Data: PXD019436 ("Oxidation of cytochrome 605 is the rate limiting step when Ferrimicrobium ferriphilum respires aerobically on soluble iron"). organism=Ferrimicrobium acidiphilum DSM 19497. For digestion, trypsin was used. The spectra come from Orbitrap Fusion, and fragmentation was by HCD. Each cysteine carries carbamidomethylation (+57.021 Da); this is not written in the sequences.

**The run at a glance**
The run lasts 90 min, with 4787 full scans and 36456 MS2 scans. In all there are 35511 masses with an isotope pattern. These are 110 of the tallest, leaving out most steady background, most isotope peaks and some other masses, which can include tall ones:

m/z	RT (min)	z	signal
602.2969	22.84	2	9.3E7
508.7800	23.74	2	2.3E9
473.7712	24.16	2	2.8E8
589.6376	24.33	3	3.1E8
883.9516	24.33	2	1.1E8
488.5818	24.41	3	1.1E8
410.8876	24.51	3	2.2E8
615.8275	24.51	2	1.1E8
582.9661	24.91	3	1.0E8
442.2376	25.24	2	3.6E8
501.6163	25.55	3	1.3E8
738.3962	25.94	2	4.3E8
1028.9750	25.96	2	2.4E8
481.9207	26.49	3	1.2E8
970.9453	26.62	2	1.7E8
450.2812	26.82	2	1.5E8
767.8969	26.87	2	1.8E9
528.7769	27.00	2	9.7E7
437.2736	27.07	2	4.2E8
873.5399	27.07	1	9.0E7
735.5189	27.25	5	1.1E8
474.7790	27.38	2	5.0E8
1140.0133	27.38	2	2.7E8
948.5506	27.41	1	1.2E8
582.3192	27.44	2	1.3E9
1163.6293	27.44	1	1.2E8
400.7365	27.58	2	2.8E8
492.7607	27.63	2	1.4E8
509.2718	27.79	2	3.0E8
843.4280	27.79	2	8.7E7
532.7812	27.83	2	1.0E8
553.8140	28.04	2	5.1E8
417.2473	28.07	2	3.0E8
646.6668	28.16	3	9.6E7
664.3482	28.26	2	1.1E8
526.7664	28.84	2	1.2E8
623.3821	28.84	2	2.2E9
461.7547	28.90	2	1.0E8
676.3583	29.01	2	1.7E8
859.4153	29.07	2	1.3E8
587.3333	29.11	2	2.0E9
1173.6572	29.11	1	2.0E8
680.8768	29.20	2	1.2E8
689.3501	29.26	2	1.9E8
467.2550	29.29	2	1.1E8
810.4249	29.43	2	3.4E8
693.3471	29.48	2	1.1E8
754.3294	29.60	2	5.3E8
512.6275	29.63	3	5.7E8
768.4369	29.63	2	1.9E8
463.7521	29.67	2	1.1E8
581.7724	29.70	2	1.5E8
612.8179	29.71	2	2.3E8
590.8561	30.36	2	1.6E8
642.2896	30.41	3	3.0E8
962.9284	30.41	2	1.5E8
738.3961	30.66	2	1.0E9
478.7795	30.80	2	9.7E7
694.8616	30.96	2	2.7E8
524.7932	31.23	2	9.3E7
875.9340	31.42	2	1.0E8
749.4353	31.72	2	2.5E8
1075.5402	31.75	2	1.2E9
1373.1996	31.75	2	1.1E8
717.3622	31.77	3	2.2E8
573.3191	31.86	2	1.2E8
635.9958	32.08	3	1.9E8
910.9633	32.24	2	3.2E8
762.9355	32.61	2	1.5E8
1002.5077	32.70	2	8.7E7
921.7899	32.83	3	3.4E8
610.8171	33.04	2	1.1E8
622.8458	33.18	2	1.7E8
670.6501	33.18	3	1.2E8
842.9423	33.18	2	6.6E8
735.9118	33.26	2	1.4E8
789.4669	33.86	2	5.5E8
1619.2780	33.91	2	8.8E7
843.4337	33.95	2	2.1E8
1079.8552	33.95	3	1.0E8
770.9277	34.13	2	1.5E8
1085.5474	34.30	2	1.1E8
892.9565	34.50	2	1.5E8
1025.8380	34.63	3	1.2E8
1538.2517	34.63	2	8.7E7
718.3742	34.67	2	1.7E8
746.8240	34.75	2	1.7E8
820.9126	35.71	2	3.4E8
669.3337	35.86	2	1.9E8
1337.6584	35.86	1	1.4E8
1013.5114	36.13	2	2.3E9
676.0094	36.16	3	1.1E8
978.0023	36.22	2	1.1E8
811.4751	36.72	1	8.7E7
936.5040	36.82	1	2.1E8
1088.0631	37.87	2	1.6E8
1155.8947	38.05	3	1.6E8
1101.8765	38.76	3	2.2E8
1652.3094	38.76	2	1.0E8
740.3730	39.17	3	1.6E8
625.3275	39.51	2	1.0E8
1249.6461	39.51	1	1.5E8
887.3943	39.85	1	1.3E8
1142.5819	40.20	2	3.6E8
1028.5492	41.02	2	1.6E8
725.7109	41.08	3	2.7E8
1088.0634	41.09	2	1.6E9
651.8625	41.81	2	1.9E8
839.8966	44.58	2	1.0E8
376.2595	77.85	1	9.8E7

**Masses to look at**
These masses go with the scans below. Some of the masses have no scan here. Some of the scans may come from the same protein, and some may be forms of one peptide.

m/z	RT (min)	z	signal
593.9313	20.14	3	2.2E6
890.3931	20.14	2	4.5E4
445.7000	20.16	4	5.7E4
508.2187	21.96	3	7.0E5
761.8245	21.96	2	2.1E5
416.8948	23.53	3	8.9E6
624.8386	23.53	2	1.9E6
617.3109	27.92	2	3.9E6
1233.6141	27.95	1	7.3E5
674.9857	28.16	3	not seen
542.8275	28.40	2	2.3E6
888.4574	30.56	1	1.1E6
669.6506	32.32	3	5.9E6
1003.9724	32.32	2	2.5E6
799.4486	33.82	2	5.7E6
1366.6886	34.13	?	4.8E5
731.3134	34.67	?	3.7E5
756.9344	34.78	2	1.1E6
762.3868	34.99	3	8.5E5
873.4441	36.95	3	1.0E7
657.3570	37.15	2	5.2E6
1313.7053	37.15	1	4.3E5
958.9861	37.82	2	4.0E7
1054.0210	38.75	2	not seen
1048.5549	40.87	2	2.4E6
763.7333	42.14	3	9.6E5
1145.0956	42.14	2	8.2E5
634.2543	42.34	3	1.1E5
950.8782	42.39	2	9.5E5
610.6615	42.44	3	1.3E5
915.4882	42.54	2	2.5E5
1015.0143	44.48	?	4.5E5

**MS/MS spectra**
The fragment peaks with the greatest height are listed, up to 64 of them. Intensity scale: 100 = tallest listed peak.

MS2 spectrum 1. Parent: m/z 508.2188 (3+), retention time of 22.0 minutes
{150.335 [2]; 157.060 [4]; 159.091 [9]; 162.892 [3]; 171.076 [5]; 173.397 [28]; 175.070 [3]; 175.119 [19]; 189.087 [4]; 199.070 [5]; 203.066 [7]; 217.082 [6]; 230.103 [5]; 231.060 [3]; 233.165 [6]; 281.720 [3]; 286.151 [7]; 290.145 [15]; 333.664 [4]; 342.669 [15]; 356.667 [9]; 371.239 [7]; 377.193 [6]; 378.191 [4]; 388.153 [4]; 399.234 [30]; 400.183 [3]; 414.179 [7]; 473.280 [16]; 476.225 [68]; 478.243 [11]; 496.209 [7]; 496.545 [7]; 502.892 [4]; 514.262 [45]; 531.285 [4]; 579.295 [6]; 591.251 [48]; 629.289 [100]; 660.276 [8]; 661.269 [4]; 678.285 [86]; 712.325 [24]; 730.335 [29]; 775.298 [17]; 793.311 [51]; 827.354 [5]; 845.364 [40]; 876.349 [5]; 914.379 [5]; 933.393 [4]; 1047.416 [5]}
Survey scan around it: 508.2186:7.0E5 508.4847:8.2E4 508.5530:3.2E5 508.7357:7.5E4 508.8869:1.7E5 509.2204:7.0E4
Peaks accounted for: y1 175.119, y2 290.145, y3 476.225, y4 591.251, y5 678.285, y6 793.311, b2 286.151, b3 399.234, b4 514.262, b5 629.289, b6 730.335, b7 845.364, b9 1047.416, y3-NH3^2 230.103, y5-H2O 660.276, y6-H2O 775.298, y6-H2O^2 388.153, y7-H2O 876.349, b6-H2O 712.325, b6-H2O^2 356.667, b7-H2O 827.354, b7-H2O^2 414.179, b8-H2O 914.379, a3 371.239, internal DS-CO 175.070, internal DT-CO 189.087, internal DT-H2O 199.070, internal DS 203.066, internal DT 217.082, internal DD 231.060, immonium W 159.091
Top hit: REIDDTDSDWDR
How sure: confident, 99%
Protein: Chaperonin GroEL (groEL2, A0A0D8FX83)

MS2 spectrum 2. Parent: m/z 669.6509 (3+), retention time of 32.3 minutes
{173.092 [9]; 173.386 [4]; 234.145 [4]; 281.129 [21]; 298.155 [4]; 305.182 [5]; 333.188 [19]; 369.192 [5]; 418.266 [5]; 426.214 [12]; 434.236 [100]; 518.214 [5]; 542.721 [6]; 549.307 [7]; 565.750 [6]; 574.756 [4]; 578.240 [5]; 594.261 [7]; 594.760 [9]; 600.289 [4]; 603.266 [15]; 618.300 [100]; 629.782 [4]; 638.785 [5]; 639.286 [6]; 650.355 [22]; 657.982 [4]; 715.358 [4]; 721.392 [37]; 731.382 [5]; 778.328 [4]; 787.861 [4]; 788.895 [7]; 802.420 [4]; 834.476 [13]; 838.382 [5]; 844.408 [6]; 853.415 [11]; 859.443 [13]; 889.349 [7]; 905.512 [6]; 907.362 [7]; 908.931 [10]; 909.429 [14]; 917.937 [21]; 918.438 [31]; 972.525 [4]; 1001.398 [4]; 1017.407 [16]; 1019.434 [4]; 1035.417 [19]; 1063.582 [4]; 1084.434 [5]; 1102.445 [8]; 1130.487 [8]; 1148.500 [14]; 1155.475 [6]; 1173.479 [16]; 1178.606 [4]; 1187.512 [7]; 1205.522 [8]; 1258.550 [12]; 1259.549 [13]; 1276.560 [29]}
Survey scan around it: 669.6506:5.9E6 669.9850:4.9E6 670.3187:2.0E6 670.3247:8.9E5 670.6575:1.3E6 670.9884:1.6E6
Peaks accounted for: y2 234.145, y3 305.182, y4 418.266, y5 549.307, y6 650.355, y7 721.392, y8 834.476, y9 905.512, y11 1063.582, y12 1178.606, y14^2 715.358, y15^2 788.895, y16^2 853.415, y17^2 917.937, b2 173.092, b5 578.240, b9 1001.398, b10 1102.445, b11 1173.479, y16-H2O^2 844.408, y17-H2O^2 908.931, y17-NH3^2 909.429, b10-H2O 1084.434, b10-H2O^2 542.721, b11-H2O 1155.475, y17^2 13C 918.438
Top hit: ATEEFNHDGTALATMLASK
How sure: fairly confident, 90%
Protein: LL-diaminopimelate aminotransferase (dapL, A0A0D8FVU1)

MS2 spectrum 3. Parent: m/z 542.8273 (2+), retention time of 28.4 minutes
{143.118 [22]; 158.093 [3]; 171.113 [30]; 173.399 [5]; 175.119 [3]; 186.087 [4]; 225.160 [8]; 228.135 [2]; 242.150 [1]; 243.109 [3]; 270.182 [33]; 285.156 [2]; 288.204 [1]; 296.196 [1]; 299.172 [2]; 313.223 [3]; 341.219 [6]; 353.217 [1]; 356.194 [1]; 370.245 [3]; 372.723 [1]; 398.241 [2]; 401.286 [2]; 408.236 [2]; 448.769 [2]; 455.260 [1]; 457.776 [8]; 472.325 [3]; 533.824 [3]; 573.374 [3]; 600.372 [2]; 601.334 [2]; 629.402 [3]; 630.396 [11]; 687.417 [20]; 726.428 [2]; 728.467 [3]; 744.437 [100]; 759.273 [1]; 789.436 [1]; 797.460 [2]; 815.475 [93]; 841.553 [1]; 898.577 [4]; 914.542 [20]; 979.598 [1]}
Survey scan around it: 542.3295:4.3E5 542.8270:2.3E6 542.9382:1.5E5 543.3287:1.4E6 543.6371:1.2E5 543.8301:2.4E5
Peaks accounted for: y1 175.119, y2 288.204, y3 401.286, y4 472.325, y5 573.374, y6 630.396, y7 687.417, y8 744.437, y8^2 372.723, y9 815.475, y9^2 408.236, y10 914.542, y10^2 457.776, b2 171.113, b3 270.182, b4 341.219, b5 398.241, b6 455.260, b10 797.460, y1-NH3 158.093, y8-H2O 726.428, y10-H2O^2 448.769, a2 143.118, a4 313.223, a5 370.245, p-H2O^2 533.824, internal AGG 186.087, internal VAG 228.135, internal AGGG 243.109, internal VAGG 285.156
Top hit: GIVAGGGTALLR
How sure: confident, 99%
Protein: Chaperonin GroEL (groEL2, A0A0D8FX83)

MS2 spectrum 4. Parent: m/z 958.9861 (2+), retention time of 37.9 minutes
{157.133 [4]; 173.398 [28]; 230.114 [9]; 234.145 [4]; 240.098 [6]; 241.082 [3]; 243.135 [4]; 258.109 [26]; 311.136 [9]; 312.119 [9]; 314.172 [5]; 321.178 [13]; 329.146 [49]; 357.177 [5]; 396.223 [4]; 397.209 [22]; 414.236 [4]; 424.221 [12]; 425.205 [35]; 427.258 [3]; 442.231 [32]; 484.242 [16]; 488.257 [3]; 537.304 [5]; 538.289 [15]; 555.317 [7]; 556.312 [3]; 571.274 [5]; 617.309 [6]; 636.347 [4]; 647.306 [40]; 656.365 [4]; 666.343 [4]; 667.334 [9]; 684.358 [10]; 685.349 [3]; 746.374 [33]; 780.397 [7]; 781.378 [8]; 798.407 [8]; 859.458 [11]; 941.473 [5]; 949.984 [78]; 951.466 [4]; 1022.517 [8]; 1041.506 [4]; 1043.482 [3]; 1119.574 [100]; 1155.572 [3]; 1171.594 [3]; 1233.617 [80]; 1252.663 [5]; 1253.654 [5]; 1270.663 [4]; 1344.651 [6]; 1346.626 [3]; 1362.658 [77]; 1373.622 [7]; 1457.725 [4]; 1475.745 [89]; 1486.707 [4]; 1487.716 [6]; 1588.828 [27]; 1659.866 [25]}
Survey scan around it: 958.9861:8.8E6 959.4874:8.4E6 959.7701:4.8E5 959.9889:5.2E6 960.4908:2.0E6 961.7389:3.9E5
Peaks accounted for: y2 234.145, y3 321.178, y4 484.242, y5 647.306, y6 746.374, y7 859.458, y8 1022.517, y9 1119.574, y10 1233.617, y10^2 617.309, y11 1362.658, y12 1475.745, y13 1588.828, y14 1659.866, b2 258.109, b3 329.146, b4 442.231, b5 555.317, b6 684.358, b7 798.407, b10 1171.594, b11 1270.663, y11-H2O 1344.651, y12-H2O 1457.725, b2-H2O 240.098, b2-NH3 241.082, b3-H2O 311.136, b3-NH3 312.119, b4-H2O 424.221, b4-NH3 425.205, b5-H2O 537.304, b5-NH3 538.289, b6-H2O 666.343, b6-NH3 667.334, b7-H2O 780.397, b7-NH3 781.378, b11-H2O 1252.663, b11-NH3 1253.654, a2 230.114, a4 414.236, a6 656.365, p-H2O^2 949.984, internal LE 243.135, internal EAI 314.172, internal LEN 357.177, internal EAIL 427.258
Top hit: QEAILENPYIVYYSSK
How sure: confident, 99%
Protein: Chaperonin GroEL (groEL2, A0A0D8FX83)

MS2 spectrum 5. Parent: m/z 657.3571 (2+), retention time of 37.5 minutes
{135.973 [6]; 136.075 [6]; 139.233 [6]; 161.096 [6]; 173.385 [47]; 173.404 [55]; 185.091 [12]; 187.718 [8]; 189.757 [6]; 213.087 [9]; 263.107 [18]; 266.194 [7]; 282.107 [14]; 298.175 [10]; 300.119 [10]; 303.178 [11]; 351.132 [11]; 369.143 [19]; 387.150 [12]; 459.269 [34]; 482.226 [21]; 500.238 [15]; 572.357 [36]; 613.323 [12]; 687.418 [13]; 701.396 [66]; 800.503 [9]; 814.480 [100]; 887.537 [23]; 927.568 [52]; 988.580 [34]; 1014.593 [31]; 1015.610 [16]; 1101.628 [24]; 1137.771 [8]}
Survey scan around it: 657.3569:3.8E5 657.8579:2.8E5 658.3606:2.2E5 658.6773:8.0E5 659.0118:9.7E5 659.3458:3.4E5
Peaks accounted for: y3 303.178, y5 459.269, y6 572.357, y7 701.396, y8 814.480, y9 927.568, y10 1014.593, y11 1101.628, b2 213.087, b3 300.119, b4 387.150, b5 500.238, b6 613.323, b3-H2O 282.107, b4-H2O 369.143, b5-H2O 482.226, a2 185.091
Top hit: DPSSLLELGVAGR
How sure: confident, 99%
Protein: LL-diaminopimelate aminotransferase (dapL, A0A0D8FVU1)

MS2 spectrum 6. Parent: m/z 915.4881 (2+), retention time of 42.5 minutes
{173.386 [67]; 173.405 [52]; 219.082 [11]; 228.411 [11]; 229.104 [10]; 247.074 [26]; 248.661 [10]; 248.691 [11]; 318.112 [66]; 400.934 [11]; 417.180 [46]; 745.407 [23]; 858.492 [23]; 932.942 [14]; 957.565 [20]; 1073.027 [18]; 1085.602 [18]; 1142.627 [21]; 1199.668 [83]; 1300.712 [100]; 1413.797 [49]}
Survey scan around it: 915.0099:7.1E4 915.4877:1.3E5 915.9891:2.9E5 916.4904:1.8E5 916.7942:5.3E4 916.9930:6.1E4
Peaks accounted for: y7 745.407, y8 858.492, y9 957.565, y11 1142.627, y12 1199.668, y13 1300.712, y14 1413.797, b2 247.074, b3 318.112, b4 417.180, a2 219.082
Top hit: DMAVLTGGQVIAEEVGLK
How sure: confident, 99%
Protein: Chaperonin GroEL (groEL2, A0A0D8FX83)

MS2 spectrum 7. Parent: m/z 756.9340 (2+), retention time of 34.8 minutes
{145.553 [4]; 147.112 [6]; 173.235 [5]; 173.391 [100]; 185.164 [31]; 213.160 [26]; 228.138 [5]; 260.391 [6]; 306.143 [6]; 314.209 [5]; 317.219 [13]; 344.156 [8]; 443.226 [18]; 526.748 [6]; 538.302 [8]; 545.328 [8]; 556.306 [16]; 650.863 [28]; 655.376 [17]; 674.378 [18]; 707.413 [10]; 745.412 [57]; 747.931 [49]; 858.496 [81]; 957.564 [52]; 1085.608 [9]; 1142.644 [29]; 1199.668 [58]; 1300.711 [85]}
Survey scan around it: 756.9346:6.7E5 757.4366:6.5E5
Compared with scan 6, the neutral mass is about 317.11 Da lighter. Recurring here: scan 6's y7, y8, y9, y11, y12 and y13.
Peaks accounted for: y1 147.112, y3 317.219, y5 545.328, y6 674.378, y7 745.412, y8 858.496, y9 957.564, y10 1085.608, y11 1142.644, y12 1199.668, y13 1300.711, y13^2 650.863, y14^2 707.413, b2 213.160, b3 314.209, b6 556.306, b7 655.376, b6-H2O 538.302, a2 185.164, p-H2O^2 747.931, internal TGGQ 344.156
Top hit: VLTGGQVIAEEVGLK
How sure: confident, 99%
Protein: Chaperonin GroEL (groEL2, A0A0D8FX83)

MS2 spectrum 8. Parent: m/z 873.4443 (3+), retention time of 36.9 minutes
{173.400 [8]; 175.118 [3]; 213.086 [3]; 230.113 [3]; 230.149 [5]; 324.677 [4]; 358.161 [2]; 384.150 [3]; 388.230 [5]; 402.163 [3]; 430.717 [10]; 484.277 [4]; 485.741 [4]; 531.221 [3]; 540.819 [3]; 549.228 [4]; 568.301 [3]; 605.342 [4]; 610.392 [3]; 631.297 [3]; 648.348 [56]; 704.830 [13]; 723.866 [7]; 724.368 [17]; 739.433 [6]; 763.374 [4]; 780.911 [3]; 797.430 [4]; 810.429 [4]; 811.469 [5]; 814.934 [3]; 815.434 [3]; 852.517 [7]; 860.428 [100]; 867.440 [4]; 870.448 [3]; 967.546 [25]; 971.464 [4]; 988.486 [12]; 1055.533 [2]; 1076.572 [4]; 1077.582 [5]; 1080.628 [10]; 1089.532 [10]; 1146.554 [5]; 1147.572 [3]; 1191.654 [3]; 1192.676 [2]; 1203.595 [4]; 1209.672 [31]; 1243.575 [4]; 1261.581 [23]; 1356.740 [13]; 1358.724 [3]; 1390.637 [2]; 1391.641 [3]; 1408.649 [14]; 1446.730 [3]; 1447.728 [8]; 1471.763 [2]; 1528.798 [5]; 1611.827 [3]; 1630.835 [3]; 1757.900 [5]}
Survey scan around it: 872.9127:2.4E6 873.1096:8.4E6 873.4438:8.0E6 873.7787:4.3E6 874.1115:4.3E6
Peaks accounted for: none made
Top hit: not identified

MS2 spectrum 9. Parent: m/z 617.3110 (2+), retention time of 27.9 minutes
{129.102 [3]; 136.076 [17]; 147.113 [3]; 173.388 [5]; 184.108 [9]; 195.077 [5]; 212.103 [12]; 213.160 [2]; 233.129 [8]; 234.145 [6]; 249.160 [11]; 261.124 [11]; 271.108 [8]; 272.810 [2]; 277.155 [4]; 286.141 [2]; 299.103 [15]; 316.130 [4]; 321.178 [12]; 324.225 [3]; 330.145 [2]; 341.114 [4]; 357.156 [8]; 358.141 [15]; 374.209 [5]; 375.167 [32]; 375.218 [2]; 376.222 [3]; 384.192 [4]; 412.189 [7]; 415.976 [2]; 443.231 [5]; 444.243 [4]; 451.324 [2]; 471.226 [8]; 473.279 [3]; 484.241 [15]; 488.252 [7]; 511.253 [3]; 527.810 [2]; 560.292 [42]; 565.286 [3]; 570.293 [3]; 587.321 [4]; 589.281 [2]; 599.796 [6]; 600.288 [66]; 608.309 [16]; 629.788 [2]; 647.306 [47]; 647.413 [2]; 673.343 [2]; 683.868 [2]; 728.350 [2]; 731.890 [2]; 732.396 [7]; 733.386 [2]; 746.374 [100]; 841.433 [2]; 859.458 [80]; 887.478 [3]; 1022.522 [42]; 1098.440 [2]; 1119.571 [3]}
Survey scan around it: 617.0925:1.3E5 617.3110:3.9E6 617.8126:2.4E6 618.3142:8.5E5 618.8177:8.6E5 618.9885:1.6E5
Relative to scan 4, the neutral mass is about 683.35 Da lighter. Recurring here: that scan's y2, y3, y4, y5, y6, y7, y8 and y9. Moved by the same mass: that scan's b10 to 488.252 (b4 here), b11 to 587.321 (b5 here).
Peaks accounted for: y1 147.113, y2 234.145, y3 321.178, y4 484.241, y5 647.306, y6 746.374, y7 859.458, y8 1022.522, y9 1119.571, y9^2 560.292, b2 212.103, b3 375.167, b4 488.252, b5 587.321, y1-H2O 129.102, b2-NH3 195.077, b3-H2O 357.156, b3-NH3 358.141, b4-NH3 471.226, b5-NH3 570.293, a2 184.108, p-H2O^2 608.309, internal IV 213.160, internal PY-CO 233.129, internal YI-CO 249.160, internal PY 261.124, internal YI 277.155, internal PYI 374.209, internal YIV 376.222, internal PYIV 473.279, immonium Y 136.076
Top hit: NPYIVYYSSK
How sure: confident, 99%
Protein: Chaperonin GroEL (groEL2, A0A0D8FX83)

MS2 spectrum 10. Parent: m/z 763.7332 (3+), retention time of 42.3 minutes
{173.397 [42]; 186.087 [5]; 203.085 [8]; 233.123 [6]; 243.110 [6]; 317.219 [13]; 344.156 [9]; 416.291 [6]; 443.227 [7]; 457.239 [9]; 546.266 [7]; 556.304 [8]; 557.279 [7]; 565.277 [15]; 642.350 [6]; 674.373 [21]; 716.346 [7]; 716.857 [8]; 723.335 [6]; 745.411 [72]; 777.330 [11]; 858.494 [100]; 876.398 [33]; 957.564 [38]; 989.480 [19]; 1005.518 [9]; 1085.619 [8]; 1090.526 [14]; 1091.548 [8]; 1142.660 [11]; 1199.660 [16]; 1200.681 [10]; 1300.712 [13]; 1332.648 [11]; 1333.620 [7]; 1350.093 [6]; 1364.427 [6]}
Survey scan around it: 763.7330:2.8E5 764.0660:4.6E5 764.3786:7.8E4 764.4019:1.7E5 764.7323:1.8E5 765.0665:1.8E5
Relative to scan 6, the neutral mass is about 459.22 Da heavier. Shared peaks include that scan's y7, y8, y9, y12 and y13. Shifted by that mass: scan 6's b3 to 777.330 (b7 here), b4 to 876.398 (b8 here).
Peaks accounted for: y3 317.219, y4 416.291, y6 674.373, y7 745.411, y8 858.494, y9 957.564, y10 1085.619, y12 1199.660, y13 1300.712, b2 203.085, b7 777.330, b8 876.398, b9 989.480, b10 1090.526, y13-NH3^2 642.350, internal GQ 186.087, internal GGQ 243.110, internal TGGQ 344.156
Top hit: AMLQDM[+15.9949]AVLTGGQVIAEEVGLK
How sure: fairly confident, 90%
Lower-ranked matches: AM[+15.9949]LQDMAVLTGGQVIAEEVGLK (doubtful, 10%)
Protein: Chaperonin GroEL (groEL2, A0A0D8FX83)

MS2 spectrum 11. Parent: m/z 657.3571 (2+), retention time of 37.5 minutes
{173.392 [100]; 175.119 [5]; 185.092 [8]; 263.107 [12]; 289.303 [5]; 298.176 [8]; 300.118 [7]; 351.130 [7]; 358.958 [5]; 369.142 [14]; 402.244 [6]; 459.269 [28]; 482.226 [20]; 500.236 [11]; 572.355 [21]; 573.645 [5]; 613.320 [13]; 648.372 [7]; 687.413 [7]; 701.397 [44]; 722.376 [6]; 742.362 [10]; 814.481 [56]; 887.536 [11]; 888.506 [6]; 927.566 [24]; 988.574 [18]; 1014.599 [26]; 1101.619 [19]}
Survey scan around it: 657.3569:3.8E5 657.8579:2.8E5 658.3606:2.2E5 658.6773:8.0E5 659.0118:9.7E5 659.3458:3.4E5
Same precursor as scan 5 and at about the same time. Recurring here: scan 5's b6, y5, y6, y7, y8, y9, y10 and y11.
Peaks accounted for: y1 175.119, y4 402.244, y5 459.269, y6 572.355, y7 701.397, y8 814.481, y9 927.566, y10 1014.599, y11 1101.619, b3 300.118, b5 500.236, b6 613.320, b7 742.362, b4-H2O 369.142, b5-H2O 482.226, a2 185.092
Top hit: DPSSLLELGVAGR
How sure: confident, 99%
Protein: LL-diaminopimelate aminotransferase (dapL, A0A0D8FVU1)

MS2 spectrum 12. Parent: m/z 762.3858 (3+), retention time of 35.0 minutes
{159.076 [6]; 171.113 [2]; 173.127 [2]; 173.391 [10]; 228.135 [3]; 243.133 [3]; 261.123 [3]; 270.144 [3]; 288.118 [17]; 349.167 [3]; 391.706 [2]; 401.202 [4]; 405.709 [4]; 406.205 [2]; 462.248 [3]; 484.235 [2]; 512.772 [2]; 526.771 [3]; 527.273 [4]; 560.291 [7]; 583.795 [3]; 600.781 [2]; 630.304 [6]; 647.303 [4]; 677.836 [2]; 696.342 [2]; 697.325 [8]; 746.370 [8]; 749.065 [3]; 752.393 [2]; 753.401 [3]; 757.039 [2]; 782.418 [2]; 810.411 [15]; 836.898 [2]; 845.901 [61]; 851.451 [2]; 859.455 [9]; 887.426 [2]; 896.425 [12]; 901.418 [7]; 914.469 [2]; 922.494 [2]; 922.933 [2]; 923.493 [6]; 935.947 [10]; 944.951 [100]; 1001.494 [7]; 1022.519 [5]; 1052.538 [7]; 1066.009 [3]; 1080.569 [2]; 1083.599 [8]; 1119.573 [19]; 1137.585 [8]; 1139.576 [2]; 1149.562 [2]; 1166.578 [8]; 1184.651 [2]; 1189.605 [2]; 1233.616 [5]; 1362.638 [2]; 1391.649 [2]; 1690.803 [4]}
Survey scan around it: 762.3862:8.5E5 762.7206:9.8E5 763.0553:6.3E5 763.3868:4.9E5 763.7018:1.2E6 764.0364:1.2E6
Relative to scan 4, this peptide measures about 368.18 Da heavier. The peaks in common include scan 4's y4, y5, y6, y7, y8, y9 and y10. Shifted by that mass: scan 4's b3 to 697.325 (b6 here), b4 to 810.411 (b7 here), b5 to 923.493 (b8 here), b6 to 1052.538 (b9 here), b7 to 1166.578 (b10 here).
Peaks accounted for: y4 484.235, y5 647.303, y6 746.370, y7 859.455, y8 1022.519, y9 1119.573, y9^2 560.291, y10 1233.616, b6 697.325, b6^2 349.167, b7 810.411, b7^2 405.709, b8 923.493, b8^2 462.248, b9 1052.538, b9^2 526.771, b10 1166.578, b10^2 583.795, b10-NH3 1149.562, a7 782.418
Top hit: PDRQEAILENPYIVYYSSK
How sure: confident, 99%
Protein: Chaperonin GroEL (groEL2, A0A0D8FX83)

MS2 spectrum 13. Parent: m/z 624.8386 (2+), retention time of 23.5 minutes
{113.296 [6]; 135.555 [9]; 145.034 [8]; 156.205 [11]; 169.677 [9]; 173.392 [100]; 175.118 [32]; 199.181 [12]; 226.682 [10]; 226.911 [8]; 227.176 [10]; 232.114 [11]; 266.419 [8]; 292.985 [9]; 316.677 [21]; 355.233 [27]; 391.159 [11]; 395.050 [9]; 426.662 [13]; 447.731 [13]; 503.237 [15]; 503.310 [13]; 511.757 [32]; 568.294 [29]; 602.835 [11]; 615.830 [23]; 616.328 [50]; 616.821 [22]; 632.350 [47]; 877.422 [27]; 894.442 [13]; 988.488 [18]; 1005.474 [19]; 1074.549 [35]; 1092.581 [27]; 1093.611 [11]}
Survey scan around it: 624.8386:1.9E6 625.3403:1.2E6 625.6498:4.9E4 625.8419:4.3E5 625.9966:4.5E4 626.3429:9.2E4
Peaks accounted for: y1 175.118, y4 503.310, y5 632.350, y5^2 316.677, y7 894.442, y7^2 447.731, y8^2 511.757, y9^2 568.294, b2 227.176, b3 355.233, b9 1074.549, y7-NH3 877.422, y8-NH3 1005.474, y8-NH3^2 503.237, a2 199.181, p-H2O^2 615.830, p-NH3^2 616.328, internal QFD 391.159
Top hit: ILQFDETARR
How sure: confident, 99%
Protein: Chaperonin GroEL (groEL2, A0A0D8FX83)

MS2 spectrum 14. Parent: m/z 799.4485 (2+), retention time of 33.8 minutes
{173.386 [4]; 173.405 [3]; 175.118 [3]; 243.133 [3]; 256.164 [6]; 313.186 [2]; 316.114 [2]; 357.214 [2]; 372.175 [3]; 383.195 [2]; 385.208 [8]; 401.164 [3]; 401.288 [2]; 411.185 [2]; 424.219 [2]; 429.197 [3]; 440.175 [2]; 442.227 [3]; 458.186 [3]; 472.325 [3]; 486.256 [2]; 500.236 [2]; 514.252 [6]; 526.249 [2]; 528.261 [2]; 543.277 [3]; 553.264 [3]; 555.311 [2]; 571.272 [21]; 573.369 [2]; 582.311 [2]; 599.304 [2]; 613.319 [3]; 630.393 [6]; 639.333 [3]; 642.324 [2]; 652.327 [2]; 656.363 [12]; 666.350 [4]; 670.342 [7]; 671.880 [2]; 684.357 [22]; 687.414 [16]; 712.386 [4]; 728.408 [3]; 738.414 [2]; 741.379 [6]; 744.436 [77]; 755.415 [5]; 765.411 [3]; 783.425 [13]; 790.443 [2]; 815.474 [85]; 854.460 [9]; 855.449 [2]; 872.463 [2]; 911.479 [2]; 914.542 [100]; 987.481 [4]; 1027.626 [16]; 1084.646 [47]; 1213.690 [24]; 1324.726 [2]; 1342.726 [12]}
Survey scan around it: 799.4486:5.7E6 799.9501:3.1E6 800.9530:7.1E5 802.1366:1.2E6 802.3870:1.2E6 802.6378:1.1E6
Compared with scan 3, this peptide measures about 513.24 Da heavier. Recurring here: scan 3's y3, y4, y5, y6, y7, y8, y9 and y10. Moved by the same mass: scan 3's b2 to 684.357 (b7 here), b3 to 783.425 (b8 here), b4 to 854.460 (b9 here), b5 to 911.479 (b10 here).
Peaks accounted for: y1 175.118, y3 401.288, y4 472.325, y5 573.369, y6 630.393, y7 687.414, y8 744.436, y9 815.474, y10 914.542, y11 1027.626, y12 1084.646, y13 1213.690, y14 1342.726, y15^2 728.408, b3 256.164, b4 385.208, b5 514.252, b6 571.272, b7 684.357, b8 783.425, b9 854.460, b10 911.479, y14-H2O 1324.726, y16-NH3^2 755.415, b6-H2O 553.264, b7-H2O 666.350, b8-H2O 765.411, a4 357.214, a5 486.256, a6 543.277, a7 656.363, p-H2O^2 790.443, internal IE 243.133, internal EEG 316.114, internal IEE 372.175, internal IEEG 429.197
Top hit: AAIEEGIVAGGGTALLR
How sure: confident, 99%
Protein: Chaperonin GroEL (groEL2, A0A0D8FX83)

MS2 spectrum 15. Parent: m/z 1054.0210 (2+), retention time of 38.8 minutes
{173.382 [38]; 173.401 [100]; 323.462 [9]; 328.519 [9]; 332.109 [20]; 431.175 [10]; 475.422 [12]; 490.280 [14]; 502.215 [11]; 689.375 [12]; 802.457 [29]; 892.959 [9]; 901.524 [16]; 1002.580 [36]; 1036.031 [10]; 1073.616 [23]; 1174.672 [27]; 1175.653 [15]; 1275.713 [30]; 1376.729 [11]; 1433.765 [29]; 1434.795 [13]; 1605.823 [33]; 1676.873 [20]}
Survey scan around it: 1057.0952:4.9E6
Peaks accounted for: y4 490.280, y6 689.375, y7 802.457, y8 901.524, y9 1002.580, y10 1073.616, y11 1174.672, y12 1275.713, y13 1376.729, y14 1433.765, y16 1605.823, y17 1676.873, b3 332.109, b4 431.175, b5 502.215
Top hit: TN[+0.9840]DVAGDGTTTATVLAQAMIR
How sure: fairly confident, 95%
Protein: Chaperonin GroEL (groEL2, A0A0D8FX83)

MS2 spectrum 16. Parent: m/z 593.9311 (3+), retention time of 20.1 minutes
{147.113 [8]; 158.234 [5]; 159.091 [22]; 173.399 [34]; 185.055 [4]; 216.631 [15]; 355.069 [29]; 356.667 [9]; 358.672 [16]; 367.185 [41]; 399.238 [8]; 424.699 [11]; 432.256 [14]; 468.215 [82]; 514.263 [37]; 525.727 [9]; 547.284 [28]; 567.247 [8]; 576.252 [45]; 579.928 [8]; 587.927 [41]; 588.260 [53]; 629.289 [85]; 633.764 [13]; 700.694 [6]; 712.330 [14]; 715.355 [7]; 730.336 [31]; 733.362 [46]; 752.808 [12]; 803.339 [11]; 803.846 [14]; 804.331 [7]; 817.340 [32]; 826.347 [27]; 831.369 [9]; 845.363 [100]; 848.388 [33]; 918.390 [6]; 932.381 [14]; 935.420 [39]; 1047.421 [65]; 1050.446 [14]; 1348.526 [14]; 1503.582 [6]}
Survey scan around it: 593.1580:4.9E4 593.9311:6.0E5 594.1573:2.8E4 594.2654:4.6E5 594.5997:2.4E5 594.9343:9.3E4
Against scan 1, this peptide measures about 257.14 Da heavier. Shared peaks include scan 1's b3, b4, b5, b6, b7 and b9. Shifted by that mass: scan 1's y1 to 432.256 (y3 here), y2 to 547.284 (y4 here), y3 to 733.362 (y5 here), y4 to 848.388 (y6 here), y5 to 935.420 (y7 here).
Peaks accounted for: y1 147.113, y3 432.256, y3^2 216.631, y4 547.284, y5 733.362, y5^2 367.185, y6 848.388, y6^2 424.699, y7 935.420, y7^2 468.215, y8 1050.446, y8^2 525.727, y9^2 576.252, y10^2 633.764, b3 399.238, b4 514.263, b5 629.289, b6 730.336, b7 845.363, b9 1047.421, b11 1348.526, b13^2 817.340, y5-H2O 715.355, y5-NH3^2 358.672, y6-NH3 831.369, y7-NH3 918.390, y9-H2O^2 567.247, y13-H2O^2 803.339, b6-H2O 712.330, b6-H2O^2 356.667, p-H2O^3 587.927, p-NH3^3 588.260, immonium W 159.091, y13-H2O^2 13C 803.846
Top hit: REIDDTDSDWDREK
How sure: confident, 99%
Protein: Chaperonin GroEL (groEL2, A0A0D8FX83)

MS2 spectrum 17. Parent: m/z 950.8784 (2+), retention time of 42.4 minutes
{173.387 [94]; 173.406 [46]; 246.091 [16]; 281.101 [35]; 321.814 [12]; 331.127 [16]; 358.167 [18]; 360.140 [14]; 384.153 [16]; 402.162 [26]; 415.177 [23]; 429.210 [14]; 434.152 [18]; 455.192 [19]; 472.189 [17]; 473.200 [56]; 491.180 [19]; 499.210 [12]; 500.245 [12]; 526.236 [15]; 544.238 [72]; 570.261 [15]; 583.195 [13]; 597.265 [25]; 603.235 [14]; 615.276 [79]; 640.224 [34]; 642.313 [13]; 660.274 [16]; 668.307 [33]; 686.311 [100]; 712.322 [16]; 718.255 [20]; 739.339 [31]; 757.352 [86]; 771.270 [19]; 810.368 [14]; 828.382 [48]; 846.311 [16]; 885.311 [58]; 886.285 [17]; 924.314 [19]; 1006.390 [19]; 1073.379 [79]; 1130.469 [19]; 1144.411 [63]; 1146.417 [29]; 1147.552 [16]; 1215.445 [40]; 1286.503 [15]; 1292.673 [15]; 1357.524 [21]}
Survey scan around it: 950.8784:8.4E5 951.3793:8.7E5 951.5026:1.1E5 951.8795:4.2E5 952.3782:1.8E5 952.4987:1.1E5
Peaks accounted for: y2 281.101, y6 583.195, y7 640.224, y8 771.270, y10 885.311, y12 1073.379, y13 1144.411, y14 1215.445, y15 1286.503, y16 1357.524, b4 331.127, b5 402.162, b6 473.200, b7 544.238, b8 615.276, b9 686.311, b10 757.352, b11 828.382, b5-H2O 384.153, b6-H2O 455.192, b7-H2O 526.236, b8-H2O 597.265, b9-H2O 668.307, b10-H2O 739.339, b11-H2O 810.368, internal GMG 246.091
Top hit: DSGAAAAAAAAGMGGMGGMGGMM
How sure: confident, 99%
Protein: Chaperonin GroEL (groEL2, A0A0D8FX83)

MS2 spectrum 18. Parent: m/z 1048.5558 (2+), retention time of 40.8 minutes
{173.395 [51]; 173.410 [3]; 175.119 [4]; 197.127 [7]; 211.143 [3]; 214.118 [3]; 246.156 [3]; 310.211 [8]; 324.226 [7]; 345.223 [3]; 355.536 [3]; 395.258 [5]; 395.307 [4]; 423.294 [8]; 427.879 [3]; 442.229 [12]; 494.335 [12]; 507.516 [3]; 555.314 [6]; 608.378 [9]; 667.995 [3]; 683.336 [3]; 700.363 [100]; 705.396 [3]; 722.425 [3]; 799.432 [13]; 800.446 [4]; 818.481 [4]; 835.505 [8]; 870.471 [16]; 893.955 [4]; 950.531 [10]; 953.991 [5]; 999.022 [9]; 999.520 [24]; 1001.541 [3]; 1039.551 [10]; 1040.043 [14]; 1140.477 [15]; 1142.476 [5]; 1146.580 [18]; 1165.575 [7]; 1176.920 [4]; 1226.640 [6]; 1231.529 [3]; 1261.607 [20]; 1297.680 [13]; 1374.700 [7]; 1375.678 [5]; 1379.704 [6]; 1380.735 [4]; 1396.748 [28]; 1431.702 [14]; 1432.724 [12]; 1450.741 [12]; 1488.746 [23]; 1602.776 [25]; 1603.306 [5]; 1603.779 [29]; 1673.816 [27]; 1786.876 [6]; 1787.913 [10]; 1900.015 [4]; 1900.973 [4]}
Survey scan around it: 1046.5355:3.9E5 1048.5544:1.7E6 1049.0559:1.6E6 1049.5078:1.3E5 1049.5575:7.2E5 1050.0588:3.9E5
Peaks accounted for: y1 175.119, y2 246.156, y3 345.223, y6 700.363, y7 799.432, y8 870.471, y9 999.520, y10 1146.580, y11 1261.607, y12 1374.700, y13 1431.702, y14 1488.746, y15 1602.776, y16 1673.816, y17 1786.876, y17^2 893.955, y19^2 999.022, b2 197.127, b3 310.211, b4 423.294, b5 494.335, b6 608.378, b8 722.425, b9 835.505, b10 950.531, b12 1226.640, b13 1297.680, b14 1396.748, y6-NH3 683.336, b8-NH3 705.396, b9-NH3 818.481, b14-NH3 1379.704, p-H2O^2 1039.551, p-NH3^2 1040.043, internal PL 211.143, internal PLL 324.226, y15 13C 1603.779
Top hit: VPLLANGGLDFEAVPEEVAR
How sure: confident, 99%
Protein: LL-diaminopimelate aminotransferase (dapL, A0A0D8FVU1)

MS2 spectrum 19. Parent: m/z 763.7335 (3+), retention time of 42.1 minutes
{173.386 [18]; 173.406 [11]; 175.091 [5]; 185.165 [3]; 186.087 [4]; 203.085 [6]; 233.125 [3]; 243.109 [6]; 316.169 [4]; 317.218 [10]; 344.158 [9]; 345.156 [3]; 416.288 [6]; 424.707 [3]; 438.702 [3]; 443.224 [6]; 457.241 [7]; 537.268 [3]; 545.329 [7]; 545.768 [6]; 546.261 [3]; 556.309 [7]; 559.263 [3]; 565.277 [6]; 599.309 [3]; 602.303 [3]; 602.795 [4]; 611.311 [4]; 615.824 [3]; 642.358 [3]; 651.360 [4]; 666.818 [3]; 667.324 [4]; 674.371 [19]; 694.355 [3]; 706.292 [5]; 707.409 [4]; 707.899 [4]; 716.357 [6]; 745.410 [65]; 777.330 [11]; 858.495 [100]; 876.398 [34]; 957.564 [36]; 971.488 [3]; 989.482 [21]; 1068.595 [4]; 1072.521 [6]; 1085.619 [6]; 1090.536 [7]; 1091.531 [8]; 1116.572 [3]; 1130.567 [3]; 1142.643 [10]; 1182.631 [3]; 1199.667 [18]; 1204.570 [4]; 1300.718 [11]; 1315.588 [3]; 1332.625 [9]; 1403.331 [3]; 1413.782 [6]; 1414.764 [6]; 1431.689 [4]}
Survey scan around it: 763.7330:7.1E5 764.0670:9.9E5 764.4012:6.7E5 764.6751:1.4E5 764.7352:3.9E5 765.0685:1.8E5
The same precursor as scan 10 and at about the same time. Recurring here: scan 10's y4, y6, y7, y8, y9, y10, y12 and y13.
Peaks accounted for: y3 317.218, y4 416.288, y5 545.329, y6 674.371, y7 745.410, y8 858.495, y9 957.564, y10 1085.619, y11 1142.643, y12 1199.667, y13 1300.718, y14 1413.782, y14^2 707.409, b2 203.085, b3 316.169, b5 559.263, b6 706.292, b7 777.330, b8 876.398, b9 989.482, b10 1090.536, b12 1204.570, b13 1332.625, b14 1431.689, y10-NH3 1068.595, y12-NH3 1182.631, b10-H2O 1072.521, a2 175.091, internal GQ 186.087, internal GGQ 243.109, internal TGGQ 344.158, b10 13C 1091.531
Top hit: AMLQDM[+15.9949]AVLTGGQVIAEEVGLK
How sure: confident, 99%
Protein: Chaperonin GroEL (groEL2, A0A0D8FX83)

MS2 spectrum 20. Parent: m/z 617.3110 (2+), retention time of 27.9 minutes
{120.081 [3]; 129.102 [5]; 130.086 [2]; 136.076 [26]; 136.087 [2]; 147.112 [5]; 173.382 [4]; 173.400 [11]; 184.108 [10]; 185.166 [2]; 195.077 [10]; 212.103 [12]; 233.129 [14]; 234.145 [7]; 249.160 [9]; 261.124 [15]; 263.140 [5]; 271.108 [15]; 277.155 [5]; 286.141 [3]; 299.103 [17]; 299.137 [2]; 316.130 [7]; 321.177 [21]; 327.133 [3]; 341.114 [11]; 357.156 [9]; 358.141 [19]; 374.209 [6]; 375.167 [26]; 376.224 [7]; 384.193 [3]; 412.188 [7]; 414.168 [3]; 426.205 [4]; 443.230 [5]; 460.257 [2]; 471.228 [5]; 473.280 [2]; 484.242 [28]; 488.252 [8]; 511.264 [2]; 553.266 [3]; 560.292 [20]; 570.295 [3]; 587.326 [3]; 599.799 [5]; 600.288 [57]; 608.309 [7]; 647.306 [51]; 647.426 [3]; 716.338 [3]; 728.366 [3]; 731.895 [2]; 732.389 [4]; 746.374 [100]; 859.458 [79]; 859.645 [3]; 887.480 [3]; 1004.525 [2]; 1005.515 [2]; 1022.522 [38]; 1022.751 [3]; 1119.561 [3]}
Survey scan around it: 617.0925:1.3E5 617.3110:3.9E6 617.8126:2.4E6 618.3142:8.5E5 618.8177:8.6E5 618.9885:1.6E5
Same precursor as scan 9 and at about the same time. The peaks in common include scan 9's y2, y3, y4, y5, y6, y7, y8 and y9^2.
Peaks accounted for: y1 147.112, y2 234.145, y3 321.177, y4 484.242, y5 647.306, y6 746.374, y7 859.458, y8 1022.522, y9^2 560.292, b2 212.103, b3 375.167, b4 488.252, b5 587.326, y1-H2O 129.102, y1-NH3 130.086, y6-H2O 728.366, b2-NH3 195.077, b3-H2O 357.156, b3-NH3 358.141, b4-NH3 471.228, b5-NH3 570.295, a2 184.108, a4 460.257, p-H2O^2 608.309, internal PY-CO 233.129, internal YI-CO 249.160, internal PY 261.124, internal VY 263.140, internal YI 277.155, internal YY-CO 299.137, internal YY 327.133, internal PYI 374.209, internal YIV 376.224, internal YYS 414.168, internal VYY 426.205, internal PYIV 473.280, immonium Y 136.076
Top hit: NPYIVYYSSK
How sure: confident, 99%
Protein: Chaperonin GroEL (groEL2, A0A0D8FX83)

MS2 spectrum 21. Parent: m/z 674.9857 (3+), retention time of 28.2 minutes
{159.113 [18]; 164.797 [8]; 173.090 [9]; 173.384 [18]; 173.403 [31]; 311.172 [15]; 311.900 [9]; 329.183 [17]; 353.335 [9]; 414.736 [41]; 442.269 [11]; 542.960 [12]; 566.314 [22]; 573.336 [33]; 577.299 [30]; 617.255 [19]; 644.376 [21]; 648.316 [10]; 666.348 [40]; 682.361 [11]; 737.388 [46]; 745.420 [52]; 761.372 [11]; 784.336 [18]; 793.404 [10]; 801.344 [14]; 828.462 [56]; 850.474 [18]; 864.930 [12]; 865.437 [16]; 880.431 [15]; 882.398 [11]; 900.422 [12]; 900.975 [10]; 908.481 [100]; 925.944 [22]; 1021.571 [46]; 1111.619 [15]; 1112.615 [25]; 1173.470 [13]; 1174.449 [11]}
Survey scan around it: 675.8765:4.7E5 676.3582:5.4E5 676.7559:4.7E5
Relative to scan 2, the neutral mass is about 16.00 Da heavier. The peaks in common include that scan's b2 and b11. Shifted by that mass, divided by the ion's charge: that scan's y6 to 666.348, y7 to 737.388, y8 to 850.474, y17^2 to 925.944.
Peaks accounted for: y6 666.348, y7 737.388, y8 850.474, y17^2 925.944, b2 173.090, b11 1173.470
Top hit: ATEEFNHDGTALATM[+15.9949]LASK
How sure: tentative, 60%
Protein: LL-diaminopimelate aminotransferase (dapL, A0A0D8FVU1), if the peptide is right
Probably co-isolated: VTQLYTAPTSIR/2 at m/z 675.37, with b3 329.183, b4 442.269, y5 573.336, y6 644.376, y7 745.420, y8 908.481, y9 1021.571

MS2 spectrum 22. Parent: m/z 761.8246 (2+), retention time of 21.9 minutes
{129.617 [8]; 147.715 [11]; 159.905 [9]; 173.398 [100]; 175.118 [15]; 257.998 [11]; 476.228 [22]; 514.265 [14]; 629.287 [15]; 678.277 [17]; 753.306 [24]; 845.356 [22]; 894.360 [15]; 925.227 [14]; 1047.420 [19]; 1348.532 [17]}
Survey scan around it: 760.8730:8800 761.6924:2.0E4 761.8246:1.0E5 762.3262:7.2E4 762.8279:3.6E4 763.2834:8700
Same neutral mass as scan 1, in a different charge state and at about the same time. The peaks in common include scan 1's b4, b5, b7, b9, y1, y3 and y5.
Peaks accounted for: y1 175.118, y3 476.228, y5 678.277, y7 894.360, b4 514.265, b5 629.287, b7 845.356, b9 1047.420, b11 1348.532, p-NH3^2 753.306
Top hit: REIDDTDSDWDR
How sure: fairly confident, 90%
Protein: Chaperonin GroEL (groEL2, A0A0D8FX83)

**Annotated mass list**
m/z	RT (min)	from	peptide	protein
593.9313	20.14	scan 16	REIDDTDSDWDREK	groEL2
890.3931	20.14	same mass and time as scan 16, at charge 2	REIDDTDSDWDREK	groEL2
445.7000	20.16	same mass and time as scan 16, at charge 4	REIDDTDSDWDREK	groEL2
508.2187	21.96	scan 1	REIDDTDSDWDR	groEL2
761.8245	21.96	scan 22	REIDDTDSDWDR	groEL2
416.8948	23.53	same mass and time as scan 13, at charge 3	ILQFDETARR	groEL2
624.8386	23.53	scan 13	ILQFDETARR	groEL2
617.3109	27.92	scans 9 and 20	NPYIVYYSSK	groEL2
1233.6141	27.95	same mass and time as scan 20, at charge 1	NPYIVYYSSK	groEL2
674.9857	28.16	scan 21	ATEEFNHDGTALATM[+15.9949]LASK (uncertain)	dapL, if the peptide is right
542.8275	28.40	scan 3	GIVAGGGTALLR	groEL2
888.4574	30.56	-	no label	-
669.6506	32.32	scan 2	ATEEFNHDGTALATMLASK	dapL
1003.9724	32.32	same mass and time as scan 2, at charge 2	ATEEFNHDGTALATMLASK	dapL
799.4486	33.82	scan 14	AAIEEGIVAGGGTALLR	groEL2
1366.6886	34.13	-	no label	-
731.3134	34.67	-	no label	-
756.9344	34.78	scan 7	VLTGGQVIAEEVGLK	groEL2
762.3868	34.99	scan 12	PDRQEAILENPYIVYYSSK	groEL2
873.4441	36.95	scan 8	no label	-
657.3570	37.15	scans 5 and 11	DPSSLLELGVAGR	dapL
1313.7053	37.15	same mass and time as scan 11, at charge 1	DPSSLLELGVAGR	dapL
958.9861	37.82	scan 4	QEAILENPYIVYYSSK	groEL2
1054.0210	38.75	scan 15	TN[+0.9840]DVAGDGTTTATVLAQAMIR	groEL2
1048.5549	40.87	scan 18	VPLLANGGLDFEAVPEEVAR	dapL
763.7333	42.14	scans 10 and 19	AMLQDM[+15.9949]AVLTGGQVIAEEVGLK	groEL2
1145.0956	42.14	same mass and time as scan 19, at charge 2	AMLQDM[+15.9949]AVLTGGQVIAEEVGLK	groEL2
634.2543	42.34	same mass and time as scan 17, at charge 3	DSGAAAAAAAAGMGGMGGMGGMM	groEL2
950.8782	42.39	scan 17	DSGAAAAAAAAGMGGMGGMGGMM	groEL2
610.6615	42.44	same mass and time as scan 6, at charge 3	DMAVLTGGQVIAEEVGLK	groEL2
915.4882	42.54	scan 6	DMAVLTGGQVIAEEVGLK	groEL2
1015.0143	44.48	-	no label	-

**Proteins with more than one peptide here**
- Scans 1, 3, 4, 6, 7, 9, 10, 12, 13, 14, 15, 16, 17, 19, 20 and 22: 13 peptides of Chaperonin GroEL (groEL2, A0A0D8FX83). These scans cover residues 4-13, 80-100, 206-224, 285-306, 349-362, 403-419 and 528-550 of its 550 residues.
- Scans 2, 5, 11 and 18: 3 peptides of LL-diaminopimelate aminotransferase (dapL, A0A0D8FVU1). These scans cover residues 136-155, 203-215 and 313-331 of its 367 residues. Scan 21 may belong here too.